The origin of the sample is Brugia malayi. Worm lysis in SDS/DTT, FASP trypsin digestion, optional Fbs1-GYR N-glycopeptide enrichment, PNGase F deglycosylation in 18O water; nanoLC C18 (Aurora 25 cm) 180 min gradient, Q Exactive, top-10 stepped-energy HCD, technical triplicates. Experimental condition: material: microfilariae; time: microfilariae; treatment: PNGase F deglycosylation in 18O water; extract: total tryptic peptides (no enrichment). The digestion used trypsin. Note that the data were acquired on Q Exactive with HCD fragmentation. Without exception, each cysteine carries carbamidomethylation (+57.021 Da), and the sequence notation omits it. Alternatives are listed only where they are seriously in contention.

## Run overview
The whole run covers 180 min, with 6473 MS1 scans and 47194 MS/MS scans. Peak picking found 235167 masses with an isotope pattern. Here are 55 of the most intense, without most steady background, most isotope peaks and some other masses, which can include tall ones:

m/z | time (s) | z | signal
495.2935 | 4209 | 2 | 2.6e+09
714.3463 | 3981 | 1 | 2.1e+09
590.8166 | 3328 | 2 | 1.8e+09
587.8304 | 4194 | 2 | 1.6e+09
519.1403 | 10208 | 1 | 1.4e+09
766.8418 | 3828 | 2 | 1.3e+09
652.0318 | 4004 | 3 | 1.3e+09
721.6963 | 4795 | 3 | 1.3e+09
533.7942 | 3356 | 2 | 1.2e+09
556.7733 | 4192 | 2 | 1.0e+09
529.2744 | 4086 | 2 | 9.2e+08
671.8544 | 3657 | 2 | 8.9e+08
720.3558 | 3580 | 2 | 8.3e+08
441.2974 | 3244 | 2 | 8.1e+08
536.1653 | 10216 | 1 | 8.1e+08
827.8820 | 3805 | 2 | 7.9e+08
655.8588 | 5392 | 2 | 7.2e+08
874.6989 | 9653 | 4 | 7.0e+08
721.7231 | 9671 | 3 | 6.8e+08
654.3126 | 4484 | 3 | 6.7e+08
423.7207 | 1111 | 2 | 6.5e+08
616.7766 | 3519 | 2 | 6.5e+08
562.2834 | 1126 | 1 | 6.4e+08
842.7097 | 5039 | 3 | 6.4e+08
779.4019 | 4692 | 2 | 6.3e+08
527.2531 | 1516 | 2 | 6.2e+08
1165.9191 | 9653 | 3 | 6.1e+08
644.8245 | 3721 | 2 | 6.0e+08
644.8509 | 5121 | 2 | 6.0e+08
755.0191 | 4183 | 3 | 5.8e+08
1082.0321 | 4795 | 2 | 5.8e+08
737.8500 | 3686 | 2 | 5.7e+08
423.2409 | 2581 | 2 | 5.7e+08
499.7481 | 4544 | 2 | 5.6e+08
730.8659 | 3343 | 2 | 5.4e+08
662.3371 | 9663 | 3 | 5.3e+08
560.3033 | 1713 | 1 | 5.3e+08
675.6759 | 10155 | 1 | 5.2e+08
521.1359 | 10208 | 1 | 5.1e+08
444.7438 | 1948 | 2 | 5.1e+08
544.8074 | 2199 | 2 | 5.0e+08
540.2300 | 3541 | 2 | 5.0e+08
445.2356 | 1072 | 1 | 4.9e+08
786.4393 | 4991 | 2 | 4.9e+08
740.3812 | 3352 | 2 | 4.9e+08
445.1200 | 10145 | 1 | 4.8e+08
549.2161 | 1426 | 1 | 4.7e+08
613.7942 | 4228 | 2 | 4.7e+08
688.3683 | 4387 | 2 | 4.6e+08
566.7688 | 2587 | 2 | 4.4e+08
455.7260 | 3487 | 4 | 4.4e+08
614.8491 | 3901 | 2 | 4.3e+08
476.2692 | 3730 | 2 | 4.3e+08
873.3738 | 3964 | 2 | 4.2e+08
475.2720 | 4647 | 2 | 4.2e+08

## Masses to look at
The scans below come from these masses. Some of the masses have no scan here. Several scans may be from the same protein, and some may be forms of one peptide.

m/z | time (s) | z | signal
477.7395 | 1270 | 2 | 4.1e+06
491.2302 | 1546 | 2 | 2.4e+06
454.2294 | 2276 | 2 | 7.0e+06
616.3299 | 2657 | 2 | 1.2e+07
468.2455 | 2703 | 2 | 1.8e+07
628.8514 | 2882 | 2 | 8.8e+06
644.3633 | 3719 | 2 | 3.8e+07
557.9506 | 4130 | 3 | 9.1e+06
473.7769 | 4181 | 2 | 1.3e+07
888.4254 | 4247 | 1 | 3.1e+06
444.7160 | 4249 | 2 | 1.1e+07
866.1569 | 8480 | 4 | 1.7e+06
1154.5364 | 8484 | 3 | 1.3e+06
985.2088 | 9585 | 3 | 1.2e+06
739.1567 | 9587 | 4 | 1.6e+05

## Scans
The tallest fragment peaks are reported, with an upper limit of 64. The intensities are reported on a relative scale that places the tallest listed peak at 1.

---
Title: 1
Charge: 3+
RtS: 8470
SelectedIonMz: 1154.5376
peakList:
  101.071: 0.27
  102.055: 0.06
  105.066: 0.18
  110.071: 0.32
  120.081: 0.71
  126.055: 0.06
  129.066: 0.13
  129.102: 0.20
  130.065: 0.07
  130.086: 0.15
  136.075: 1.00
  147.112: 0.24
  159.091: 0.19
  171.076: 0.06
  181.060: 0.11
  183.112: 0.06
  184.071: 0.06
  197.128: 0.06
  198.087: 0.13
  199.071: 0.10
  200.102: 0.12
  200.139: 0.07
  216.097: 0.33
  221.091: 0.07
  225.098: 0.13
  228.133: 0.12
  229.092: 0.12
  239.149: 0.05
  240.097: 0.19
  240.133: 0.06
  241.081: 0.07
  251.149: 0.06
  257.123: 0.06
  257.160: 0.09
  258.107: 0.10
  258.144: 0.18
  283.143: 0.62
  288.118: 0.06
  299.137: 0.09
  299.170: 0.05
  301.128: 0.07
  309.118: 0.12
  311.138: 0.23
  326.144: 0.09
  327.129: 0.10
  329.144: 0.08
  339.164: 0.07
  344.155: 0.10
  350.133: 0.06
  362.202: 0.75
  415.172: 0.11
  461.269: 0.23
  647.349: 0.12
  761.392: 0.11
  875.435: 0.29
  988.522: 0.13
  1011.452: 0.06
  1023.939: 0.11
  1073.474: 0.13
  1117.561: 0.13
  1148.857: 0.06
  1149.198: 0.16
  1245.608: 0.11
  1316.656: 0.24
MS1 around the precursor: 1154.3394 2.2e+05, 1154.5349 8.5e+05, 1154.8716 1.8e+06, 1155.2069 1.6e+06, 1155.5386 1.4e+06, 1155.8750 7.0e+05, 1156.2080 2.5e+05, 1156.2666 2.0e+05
Candidates: {"FYYGETLHSFSNEQSQQVAQEINNWVSQK": 0.90}
Source protein: Bm3467 (Bm3467, A0A158PXG5)
Fragment matches: imm(Y) (136.075), y3 (362.202), imm(F) (120.081), a2 (283.143), int QS (216.097), imm(H) (110.071), y7 (875.435), imm(Q) (101.071), y11 (1316.656), y1 (147.112), y4 (461.269), b2 (311.138), y1-H2O (129.102), int EQ-H2O (240.097), imm(W) (159.091), y2-NH3 (258.144), precursor-NH3+++ isotope (1149.198), y1-NH3 (130.086), y8 (988.522), y9 (1117.561), b18++ (1073.474), int HS (225.098), int QS-H2O (198.087), int NN (229.092), y5 (647.349), int AQ (200.102), int QV (228.133), y10 (1245.608), int NNW (415.172), y6 (761.392), b17++ (1023.939), int EQ (258.107), int QSQ (344.155), int QSQ-H2O (326.144), y2-H2O (257.160), int AQE (329.144), int NW (301.128), int YG (221.091), int QV-CO (200.139), int QQ (257.123), int GET (288.118), int YGE (350.133), precursor-NH3+++ (1148.857), b8 (1011.452), int LH (251.149), imm(E) (102.055), int QVA (299.170)

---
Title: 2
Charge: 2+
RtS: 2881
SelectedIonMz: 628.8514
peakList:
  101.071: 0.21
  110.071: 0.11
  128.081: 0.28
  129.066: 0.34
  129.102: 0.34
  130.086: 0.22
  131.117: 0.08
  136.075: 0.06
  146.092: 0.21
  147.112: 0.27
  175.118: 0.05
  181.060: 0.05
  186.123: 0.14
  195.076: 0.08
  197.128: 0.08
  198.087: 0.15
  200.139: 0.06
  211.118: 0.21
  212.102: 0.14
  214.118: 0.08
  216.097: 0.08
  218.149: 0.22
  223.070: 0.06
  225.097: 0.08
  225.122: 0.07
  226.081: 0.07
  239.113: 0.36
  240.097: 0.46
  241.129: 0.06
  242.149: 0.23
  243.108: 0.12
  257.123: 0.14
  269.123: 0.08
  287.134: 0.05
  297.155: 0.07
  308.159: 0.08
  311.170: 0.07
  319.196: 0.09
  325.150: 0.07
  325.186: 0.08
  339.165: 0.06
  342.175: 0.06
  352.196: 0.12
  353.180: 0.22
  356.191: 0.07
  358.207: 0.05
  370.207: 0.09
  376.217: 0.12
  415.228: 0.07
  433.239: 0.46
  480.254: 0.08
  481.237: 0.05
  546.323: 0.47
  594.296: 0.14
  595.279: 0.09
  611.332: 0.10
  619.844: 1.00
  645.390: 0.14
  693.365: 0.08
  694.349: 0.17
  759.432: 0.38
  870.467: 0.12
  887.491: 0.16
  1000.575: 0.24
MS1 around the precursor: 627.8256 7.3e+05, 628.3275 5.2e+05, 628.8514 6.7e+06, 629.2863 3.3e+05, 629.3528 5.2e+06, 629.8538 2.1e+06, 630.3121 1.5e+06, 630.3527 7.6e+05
Candidates: {"QQLQNVLGGTAK": 0.99}
Source protein: Bm3467 (Bm3467, A0A158PXG5)
Fragment matches: precursor-H2O++ (619.844), y6 (546.323), b2-NH3 (240.097), y5 (433.239), y8 (759.432), b2-H2O (239.113), y1-H2O (129.102), y1 (147.112), y10 (1000.575), int QL (242.149), b3-NH3 (353.180), y1-NH3 (130.086), y2 (218.149), a1 (101.071), b6-NH3 (694.349), y9 (887.491), int GGT-H2O (198.087), y7 (645.390), int NV-CO (186.123), b5-H2O (594.296), b2 (257.123), y9-NH3 (870.467), int QN (243.108), y4 (376.217), b3-H2O (352.196), b3 (370.207), b5-NH3 (595.279), y3 (319.196), b4-H2O (480.254), b6-H2O (693.365), int GGT (216.097), int NV (214.118), int LQN (356.191), y5-H2O (415.228), int QNV (342.175), y2-H2O (200.139), int GGTA (287.134), b4-NH3 (481.237), y4-H2O (358.207)

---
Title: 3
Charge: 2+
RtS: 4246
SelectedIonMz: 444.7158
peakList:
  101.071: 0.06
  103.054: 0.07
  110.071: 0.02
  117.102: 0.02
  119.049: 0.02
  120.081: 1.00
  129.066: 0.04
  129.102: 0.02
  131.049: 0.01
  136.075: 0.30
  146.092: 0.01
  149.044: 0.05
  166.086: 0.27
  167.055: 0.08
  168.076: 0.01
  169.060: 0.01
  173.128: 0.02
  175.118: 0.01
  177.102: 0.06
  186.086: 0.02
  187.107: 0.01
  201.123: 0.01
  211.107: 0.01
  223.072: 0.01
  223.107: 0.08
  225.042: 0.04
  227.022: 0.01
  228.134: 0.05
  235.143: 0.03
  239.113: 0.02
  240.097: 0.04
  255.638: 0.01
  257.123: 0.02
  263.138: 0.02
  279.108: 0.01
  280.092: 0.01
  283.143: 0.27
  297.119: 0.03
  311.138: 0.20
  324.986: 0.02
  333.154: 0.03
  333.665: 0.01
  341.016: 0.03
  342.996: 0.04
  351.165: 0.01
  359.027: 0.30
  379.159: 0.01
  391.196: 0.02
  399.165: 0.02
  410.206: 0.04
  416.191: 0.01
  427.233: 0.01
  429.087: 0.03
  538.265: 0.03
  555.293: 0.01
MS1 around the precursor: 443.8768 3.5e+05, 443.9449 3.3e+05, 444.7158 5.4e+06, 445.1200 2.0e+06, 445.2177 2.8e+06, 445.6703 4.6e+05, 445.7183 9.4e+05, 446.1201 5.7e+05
Candidates: {"FYVQQGF": 0.95}
Source protein: Bm3467 (Bm3467, A0A158PXG5)
Fragment matches: imm(F) (120.081), imm(Y) (136.075), y1 (166.086), a2 (283.143), b2 (311.138), y2 (223.107), imm(Q) (101.071), int VQ (228.134), b3 (410.206), y3-H2O (333.154), int YV-CO (235.143), b4 (538.265), int QQ (257.123), int YV (263.138), int QG (186.086), int YVQ (391.196), y3 (351.165)

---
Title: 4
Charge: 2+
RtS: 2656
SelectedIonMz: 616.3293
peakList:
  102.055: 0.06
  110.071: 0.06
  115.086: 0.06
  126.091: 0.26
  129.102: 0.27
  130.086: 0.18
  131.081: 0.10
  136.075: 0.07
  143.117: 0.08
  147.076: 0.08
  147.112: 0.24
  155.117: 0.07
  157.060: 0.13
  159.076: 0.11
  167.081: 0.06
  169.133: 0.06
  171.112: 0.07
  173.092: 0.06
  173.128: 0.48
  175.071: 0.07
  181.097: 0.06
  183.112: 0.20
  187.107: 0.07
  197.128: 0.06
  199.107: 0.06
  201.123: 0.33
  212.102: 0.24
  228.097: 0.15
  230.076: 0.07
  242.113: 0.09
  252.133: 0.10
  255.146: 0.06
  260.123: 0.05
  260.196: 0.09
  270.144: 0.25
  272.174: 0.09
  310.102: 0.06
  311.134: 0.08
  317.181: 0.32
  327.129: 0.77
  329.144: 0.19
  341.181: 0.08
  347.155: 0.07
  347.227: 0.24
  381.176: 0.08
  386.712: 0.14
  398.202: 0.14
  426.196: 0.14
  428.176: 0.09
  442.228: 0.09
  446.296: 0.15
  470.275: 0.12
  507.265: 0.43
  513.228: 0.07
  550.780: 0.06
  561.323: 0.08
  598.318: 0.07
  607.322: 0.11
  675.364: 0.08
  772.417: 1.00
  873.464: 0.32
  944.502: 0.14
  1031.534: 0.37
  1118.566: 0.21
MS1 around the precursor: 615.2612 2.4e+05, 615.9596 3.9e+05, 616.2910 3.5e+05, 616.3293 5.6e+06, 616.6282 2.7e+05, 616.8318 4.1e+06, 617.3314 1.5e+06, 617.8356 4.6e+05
Candidates: {"ISSATPNDVSLK": 0.99}
Source protein: Bm3467 (Bm3467, A0A158PXG5)
Fragment matches: y7 (772.417), int PND (327.129), a2 (173.128), y10-H2O++ (507.265), y10 (1031.534), b2 (201.123), y8 (873.464), y1-H2O (129.102), b3-H2O (270.144), y3 (347.227), int PN (212.102), y1 (147.112), y11 (1118.566), b2-H2O (183.112), int NDV (329.144), y1-NH3 (130.086), y4 (446.296), int PNDV (426.196), y7++ (386.712), y9 (944.502), int SS-H2O (157.060), int SA (159.076), precursor-H2O++ (607.322), int SA-CO (131.081), int TPND (428.176), y2 (260.196), int SAT-H2O (242.113), b5-H2O (442.228), int SS-CO (147.076), b4-H2O (341.181), y5 (561.323), y6 (675.364), int ND (230.076), int SS (175.071), int VS (187.107), int PNDVS (513.228), int TP-CO (171.112), int SSAT (347.155), int TP-H2O (181.097), int AT (173.092), y11-H2O++ (550.780), int TP (199.107), int SAT (260.123)

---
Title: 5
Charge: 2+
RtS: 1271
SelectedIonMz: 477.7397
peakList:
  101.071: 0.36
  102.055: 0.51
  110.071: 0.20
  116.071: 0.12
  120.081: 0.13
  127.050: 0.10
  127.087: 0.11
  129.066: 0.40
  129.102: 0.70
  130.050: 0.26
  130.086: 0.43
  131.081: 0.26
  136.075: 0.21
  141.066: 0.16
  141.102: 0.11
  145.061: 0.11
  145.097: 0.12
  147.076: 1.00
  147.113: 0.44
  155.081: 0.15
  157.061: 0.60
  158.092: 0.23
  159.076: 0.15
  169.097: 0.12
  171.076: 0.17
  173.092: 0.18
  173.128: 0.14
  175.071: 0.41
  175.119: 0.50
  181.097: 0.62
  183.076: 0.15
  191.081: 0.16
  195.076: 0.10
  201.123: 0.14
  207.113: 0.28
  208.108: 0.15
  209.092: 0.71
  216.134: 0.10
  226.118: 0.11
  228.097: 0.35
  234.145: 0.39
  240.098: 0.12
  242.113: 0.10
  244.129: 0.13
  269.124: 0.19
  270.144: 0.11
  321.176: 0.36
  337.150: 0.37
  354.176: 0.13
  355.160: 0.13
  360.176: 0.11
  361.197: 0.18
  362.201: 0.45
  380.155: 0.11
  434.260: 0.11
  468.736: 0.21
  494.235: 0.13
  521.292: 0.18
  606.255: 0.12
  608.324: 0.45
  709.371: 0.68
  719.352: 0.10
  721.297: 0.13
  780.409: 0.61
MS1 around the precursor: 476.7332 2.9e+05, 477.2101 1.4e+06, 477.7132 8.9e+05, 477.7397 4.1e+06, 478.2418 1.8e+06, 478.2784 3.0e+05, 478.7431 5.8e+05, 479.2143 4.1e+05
Candidates: {"SSATSSLSSK": 0.99}
Source protein: Bm5831, isoform c (Bm5831, A0A1P6C6V7)
Fragment matches: a2 (147.076), y1-H2O (129.102), y7 (709.371), y8 (780.409), b2-H2O (157.061), y6 (608.324), y1 (147.113), y1-NH3 (130.086), b2 (175.071), y2 (234.145), y3 (321.176), b3-H2O (228.097), precursor-H2O++ (468.736), y5 (521.292), y4 (434.260), y2-H2O (216.134)

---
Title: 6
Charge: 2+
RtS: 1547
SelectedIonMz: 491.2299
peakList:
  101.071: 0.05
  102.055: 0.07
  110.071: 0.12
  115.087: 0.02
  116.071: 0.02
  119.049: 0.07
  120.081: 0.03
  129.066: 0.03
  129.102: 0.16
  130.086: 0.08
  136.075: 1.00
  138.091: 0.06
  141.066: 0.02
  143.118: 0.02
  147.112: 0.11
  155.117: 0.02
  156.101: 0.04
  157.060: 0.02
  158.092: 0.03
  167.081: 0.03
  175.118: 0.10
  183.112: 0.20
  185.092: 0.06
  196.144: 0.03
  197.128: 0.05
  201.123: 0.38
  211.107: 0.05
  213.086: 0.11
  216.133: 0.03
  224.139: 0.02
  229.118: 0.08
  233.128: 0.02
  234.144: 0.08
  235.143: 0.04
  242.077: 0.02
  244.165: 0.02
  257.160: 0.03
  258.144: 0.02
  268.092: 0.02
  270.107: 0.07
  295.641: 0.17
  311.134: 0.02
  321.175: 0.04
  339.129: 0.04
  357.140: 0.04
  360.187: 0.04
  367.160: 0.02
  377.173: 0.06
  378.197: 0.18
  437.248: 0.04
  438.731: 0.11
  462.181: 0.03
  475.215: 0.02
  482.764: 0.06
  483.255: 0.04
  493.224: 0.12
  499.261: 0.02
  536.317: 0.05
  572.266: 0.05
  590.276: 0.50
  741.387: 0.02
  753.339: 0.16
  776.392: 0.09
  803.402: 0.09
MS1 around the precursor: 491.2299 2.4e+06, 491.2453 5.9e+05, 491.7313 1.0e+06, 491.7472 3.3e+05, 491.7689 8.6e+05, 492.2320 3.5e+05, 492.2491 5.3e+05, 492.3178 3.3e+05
Candidates: {"EVYPDGSSK": 0.99}
Source protein: WD40 repeat-containing protein SMU1 (Bm1_55670, A0A8L7T134)
Fragment matches: imm(Y) (136.075), y6 (590.276), a2 (201.123), y4 (378.197), y6++ (295.641), y7 (753.339), y1-H2O (129.102), y5 (493.224), int PD (213.086), y1 (147.112), y1-NH3 (130.086), b2 (229.118), y2 (234.144), a1 (102.055), int PDG (270.107), int PD-CO (185.092), y7++ (377.173), b2-H2O (211.107), y6-H2O (572.266), y3 (321.175), int PDGS (357.140), y4-H2O (360.187), y2-H2O (216.133), y5-H2O (475.215)

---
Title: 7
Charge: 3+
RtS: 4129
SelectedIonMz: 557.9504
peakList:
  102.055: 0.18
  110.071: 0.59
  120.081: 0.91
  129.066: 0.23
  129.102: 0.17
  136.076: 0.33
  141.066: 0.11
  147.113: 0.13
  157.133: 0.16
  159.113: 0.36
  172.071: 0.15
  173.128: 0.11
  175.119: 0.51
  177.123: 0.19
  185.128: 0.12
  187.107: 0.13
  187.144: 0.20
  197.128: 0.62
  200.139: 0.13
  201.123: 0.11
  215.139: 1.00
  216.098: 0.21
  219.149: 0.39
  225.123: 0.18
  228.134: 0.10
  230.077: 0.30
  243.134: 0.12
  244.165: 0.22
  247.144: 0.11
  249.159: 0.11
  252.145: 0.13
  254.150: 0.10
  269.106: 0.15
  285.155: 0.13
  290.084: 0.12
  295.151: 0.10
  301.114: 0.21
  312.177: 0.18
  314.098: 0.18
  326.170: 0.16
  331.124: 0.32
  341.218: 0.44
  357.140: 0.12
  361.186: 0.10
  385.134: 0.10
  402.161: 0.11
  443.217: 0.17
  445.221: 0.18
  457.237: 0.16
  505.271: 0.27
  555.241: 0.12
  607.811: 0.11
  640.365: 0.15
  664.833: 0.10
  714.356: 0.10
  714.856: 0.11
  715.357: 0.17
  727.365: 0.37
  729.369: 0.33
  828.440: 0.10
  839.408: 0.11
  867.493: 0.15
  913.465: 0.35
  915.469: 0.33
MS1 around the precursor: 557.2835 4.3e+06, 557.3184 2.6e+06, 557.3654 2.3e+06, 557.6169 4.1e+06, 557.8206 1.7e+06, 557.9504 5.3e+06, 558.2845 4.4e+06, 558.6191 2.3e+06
Candidates: {"ELTNDAISVGNIMHR with an M+2 precursor": 0.90}
Source protein: Bm3467 (Bm3467, A0A158PXG5)
Fragment matches: a2 (215.139), imm(H) (110.071), y1 (175.119), y6 (727.365), y8 (913.465), int TND (331.124), y9-NH3++ (505.271), int NDA (301.114), b2-H2O (225.123), y2 (312.177), a1 (102.055), y3 (443.217), y13++ 2nd isotope (715.357), b3-H2O (326.170), y8++ (457.237), int GNI (285.155), b2 (243.134), b5-H2O (555.241), y13++ isotope (714.856), int TNDA (402.161), y2-NH3 (295.151), y13++ (714.356)

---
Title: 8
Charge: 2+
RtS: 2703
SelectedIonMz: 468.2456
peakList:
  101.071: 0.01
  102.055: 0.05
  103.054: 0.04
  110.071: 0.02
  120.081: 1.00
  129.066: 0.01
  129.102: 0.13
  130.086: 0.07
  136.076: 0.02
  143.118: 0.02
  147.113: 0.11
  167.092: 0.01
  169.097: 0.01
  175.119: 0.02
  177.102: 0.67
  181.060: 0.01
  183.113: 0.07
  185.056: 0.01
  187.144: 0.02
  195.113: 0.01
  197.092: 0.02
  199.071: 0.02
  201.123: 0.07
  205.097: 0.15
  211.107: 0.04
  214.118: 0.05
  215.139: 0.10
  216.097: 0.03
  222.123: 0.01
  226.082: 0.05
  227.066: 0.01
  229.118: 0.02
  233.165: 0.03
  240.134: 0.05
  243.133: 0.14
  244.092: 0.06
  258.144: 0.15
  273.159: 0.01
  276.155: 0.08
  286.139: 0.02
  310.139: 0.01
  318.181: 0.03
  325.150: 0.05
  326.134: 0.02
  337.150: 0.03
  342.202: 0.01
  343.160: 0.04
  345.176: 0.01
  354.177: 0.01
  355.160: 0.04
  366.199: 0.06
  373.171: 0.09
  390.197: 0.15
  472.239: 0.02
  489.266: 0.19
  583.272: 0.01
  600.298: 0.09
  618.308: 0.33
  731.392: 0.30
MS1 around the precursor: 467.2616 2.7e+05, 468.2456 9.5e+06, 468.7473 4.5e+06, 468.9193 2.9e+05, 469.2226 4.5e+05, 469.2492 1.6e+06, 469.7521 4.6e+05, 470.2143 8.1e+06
Candidates: {"GFIEVNEK": 0.99}
Source protein: Bm3467 (Bm3467, A0A158PXG5)
Fragment matches: imm(F) (120.081), a2 (177.102), y5 (618.308), y6 (731.392), y4 (489.266), y3 (390.197), y2-H2O (258.144), b2 (205.097), int IE (243.133), y1-H2O (129.102), y1 (147.113), int IE-CO (215.139), y3-NH3 (373.171), y5-H2O (600.298), y2 (276.155), int EV-CO (201.123), y1-NH3 (130.086), int NE (244.092), y6++ (366.199), int EVN-H2O (325.150), int NE-H2O (226.082), int VN (214.118), imm(E) (102.055), int EVN (343.160), int EV-H2O (211.107), int NE-CO (216.097), b3 (318.181), int EV (229.118), y4-NH3 (472.239), int IEV (342.202)

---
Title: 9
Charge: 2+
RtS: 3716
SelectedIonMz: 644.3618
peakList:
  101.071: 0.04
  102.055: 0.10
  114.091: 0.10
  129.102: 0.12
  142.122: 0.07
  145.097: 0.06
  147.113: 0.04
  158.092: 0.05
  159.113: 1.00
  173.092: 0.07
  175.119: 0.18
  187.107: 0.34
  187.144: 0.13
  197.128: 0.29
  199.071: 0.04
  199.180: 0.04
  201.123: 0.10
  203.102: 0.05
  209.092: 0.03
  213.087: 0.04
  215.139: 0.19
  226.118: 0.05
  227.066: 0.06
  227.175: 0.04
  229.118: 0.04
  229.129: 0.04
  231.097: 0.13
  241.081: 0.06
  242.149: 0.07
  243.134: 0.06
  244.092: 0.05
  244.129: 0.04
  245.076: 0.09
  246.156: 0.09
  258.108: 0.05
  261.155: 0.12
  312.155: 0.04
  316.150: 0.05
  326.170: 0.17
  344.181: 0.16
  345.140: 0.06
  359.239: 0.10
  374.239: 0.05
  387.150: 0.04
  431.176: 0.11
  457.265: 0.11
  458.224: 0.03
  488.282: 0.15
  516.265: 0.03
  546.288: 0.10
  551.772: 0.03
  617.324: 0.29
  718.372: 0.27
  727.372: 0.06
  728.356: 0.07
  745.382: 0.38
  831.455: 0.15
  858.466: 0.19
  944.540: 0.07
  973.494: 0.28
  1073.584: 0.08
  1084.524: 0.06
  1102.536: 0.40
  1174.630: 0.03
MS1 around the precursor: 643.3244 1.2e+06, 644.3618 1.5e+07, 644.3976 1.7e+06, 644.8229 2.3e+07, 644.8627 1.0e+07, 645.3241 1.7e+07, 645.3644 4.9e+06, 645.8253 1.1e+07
Candidates: {"ITELITAGDINK": 0.99}
Source protein: Bm3467 (Bm3467, A0A158PXG5)
Fragment matches: y6 (617.324), b2-H2O (197.128), y7 (718.372), b2 (215.139), b3-H2O (326.170), b3 (344.181), y8 (831.455), a2 (187.144), y1-H2O (129.102), y2 (261.155), b4 (457.265), y5 (546.288), imm(E) (102.055), y10 (1073.584), y9 (944.540), int TAGD (345.140), int AGD (244.092), y3 (374.239), y2-NH3 (244.129), y1 (147.113), y11 (1174.630)
Probable second peptide in the scan: SVEDIQEELAR, charge 2, m/z 644.82; its peaks: y1 (175.119), b2 (187.107), y2 (246.156), b3 (316.150), y3 (359.239), b4 (431.176), y4 (488.282), y6 (745.382), y7 (858.466), y8 (973.494), y9 (1102.536)

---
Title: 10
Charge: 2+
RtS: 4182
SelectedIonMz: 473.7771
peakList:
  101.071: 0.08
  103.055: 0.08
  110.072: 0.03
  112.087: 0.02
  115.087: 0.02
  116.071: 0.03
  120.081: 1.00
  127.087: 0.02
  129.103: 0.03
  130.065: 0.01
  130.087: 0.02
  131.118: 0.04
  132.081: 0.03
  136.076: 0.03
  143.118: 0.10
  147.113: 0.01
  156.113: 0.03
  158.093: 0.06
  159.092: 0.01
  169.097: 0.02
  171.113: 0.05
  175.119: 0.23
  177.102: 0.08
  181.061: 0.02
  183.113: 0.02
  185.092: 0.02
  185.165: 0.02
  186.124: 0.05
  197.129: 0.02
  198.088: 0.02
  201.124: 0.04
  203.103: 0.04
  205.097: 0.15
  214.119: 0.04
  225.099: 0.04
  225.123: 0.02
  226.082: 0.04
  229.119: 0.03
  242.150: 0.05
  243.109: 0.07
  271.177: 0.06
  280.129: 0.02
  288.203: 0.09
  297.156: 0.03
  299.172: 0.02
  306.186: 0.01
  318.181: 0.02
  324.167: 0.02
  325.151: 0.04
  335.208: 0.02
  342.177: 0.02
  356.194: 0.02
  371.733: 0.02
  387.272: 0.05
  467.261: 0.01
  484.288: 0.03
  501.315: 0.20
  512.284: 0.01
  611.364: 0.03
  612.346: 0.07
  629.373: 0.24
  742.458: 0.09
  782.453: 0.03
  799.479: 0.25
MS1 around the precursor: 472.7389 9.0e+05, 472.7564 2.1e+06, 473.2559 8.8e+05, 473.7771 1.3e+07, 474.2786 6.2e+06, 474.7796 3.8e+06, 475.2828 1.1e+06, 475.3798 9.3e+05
Candidates: {"FGLQNVLR": 0.99}
Source protein: Bm3467 (Bm3467, A0A158PXG5)
Fragment matches: imm(F) (120.081), y7 (799.479), y5 (629.373), y1 (175.119), y4 (501.315), b2 (205.097), int GL-CO (143.118), y6 (742.458), y2 (288.203), imm(Q) (101.071), a2 (177.102), int QN (243.109), y5-NH3 (612.346), y1-NH3 (158.093), y2-NH3 (271.177), y3 (387.272), int NV-CO (186.124), int LQ (242.150), int GL (171.113), int NV (214.119), y4-NH3 (484.288), y7-NH3 (782.453), b3 (318.181), y6++ (371.733), imm(R-NH3) (112.087), int QNV (342.177), int GLQ (299.172), int LQN (356.194)

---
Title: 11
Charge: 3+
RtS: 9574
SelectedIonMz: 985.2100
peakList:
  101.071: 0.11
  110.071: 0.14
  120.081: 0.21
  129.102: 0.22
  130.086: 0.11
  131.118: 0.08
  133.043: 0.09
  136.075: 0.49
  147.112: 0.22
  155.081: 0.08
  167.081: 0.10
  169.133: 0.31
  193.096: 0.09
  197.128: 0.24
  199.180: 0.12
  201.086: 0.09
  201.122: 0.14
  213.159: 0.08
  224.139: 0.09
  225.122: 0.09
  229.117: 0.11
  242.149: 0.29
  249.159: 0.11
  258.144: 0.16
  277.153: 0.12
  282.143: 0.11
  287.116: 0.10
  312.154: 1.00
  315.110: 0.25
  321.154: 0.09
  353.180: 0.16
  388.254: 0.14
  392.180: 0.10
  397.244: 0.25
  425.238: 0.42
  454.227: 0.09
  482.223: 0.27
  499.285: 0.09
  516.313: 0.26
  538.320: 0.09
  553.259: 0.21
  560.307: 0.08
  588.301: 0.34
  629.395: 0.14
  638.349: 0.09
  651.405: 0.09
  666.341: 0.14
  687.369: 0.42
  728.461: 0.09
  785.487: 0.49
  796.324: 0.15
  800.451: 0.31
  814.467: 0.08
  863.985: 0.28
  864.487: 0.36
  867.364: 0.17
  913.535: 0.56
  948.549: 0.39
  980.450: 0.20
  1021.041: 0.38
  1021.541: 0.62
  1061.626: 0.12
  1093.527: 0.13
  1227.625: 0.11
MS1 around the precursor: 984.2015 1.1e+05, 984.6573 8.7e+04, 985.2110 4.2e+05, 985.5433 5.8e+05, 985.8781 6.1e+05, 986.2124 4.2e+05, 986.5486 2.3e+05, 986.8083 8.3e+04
Candidates: {"IIPVDIYVPGCPPSAEALLYGVLQLQK": 0.99}
Source protein: Probable NADH dehydrogenase [ubiquinone] iron-sulfur protein 7, mitochondrial (bma-nduf-7, A0A0K0JMG4)
Fragment matches: int PVD (312.154), y19++ isotope (1021.541), b8 (913.535), y7 (785.487), imm(Y) (136.075), int IPVD (425.238), int PVDIYV (687.369), y8 (948.549), y19++ (1021.041), y16++ isotope (864.487), int PVDIY (588.301), y16++ (863.985), int PPSAE (482.223), y4 (516.313), int PGC (315.110), y1 (147.112), y1-H2O (129.102), int PPSAEA (553.259), int PPSA (353.180), y2-NH3 (258.144), y3 (388.254), y5 (629.395), a2 (199.180), y9 (1061.626), y1-NH3 (130.086), int PPS (282.143), imm(Q) (101.071), int DIY (392.180), imm(C(cam)) (133.043), b6 (651.405), b5 (538.320), y4-NH3 (499.285), y6 (728.461), b7 (814.467)

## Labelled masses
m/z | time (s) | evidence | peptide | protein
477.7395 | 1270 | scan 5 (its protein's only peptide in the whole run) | SSATSSLSSK | Bm5831, isoform c (A0A1P6C6V7) (rests on one peptide)
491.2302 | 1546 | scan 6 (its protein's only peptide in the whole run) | EVYPDGSSK | WD40 repeat-containing protein SMU1 (A0A8L7T134) (rests on one peptide)
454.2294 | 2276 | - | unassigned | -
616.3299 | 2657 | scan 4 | ISSATPNDVSLK | Bm3467 (A0A158PXG5)
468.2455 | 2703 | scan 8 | GFIEVNEK | Bm3467 (A0A158PXG5)
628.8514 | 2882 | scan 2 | QQLQNVLGGTAK | Bm3467 (A0A158PXG5)
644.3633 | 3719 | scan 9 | ITELITAGDINK | Bm3467 (A0A158PXG5)
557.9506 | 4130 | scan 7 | ELTNDAISVGNIMHR with an M+2 precursor | Bm3467 (A0A158PXG5)
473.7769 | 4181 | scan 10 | FGLQNVLR | Bm3467 (A0A158PXG5)
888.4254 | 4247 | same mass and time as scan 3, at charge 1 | FYVQQGF | Bm3467 (A0A158PXG5)
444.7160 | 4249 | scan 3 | FYVQQGF | Bm3467 (A0A158PXG5)
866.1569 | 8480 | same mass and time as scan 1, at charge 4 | FYYGETLHSFSNEQSQQVAQEINNWVSQK | Bm3467 (A0A158PXG5)
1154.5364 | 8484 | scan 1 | FYYGETLHSFSNEQSQQVAQEINNWVSQK | Bm3467 (A0A158PXG5)
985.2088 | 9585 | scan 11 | IIPVDIYVPGCPPSAEALLYGVLQLQK | bma-nduf-7
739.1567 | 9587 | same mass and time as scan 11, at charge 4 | IIPVDIYVPGCPPSAEALLYGVLQLQK | bma-nduf-7

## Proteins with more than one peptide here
- Scans 1, 2, 3, 4, 7, 8, 9 and 10: 8 peptides of Bm3467 (Bm3467, A0A158PXG5). These scans cover residues 73-84, 115-121, 133-161, 166-177, 257-264, 275-286 and 319-341 of its 389 residues.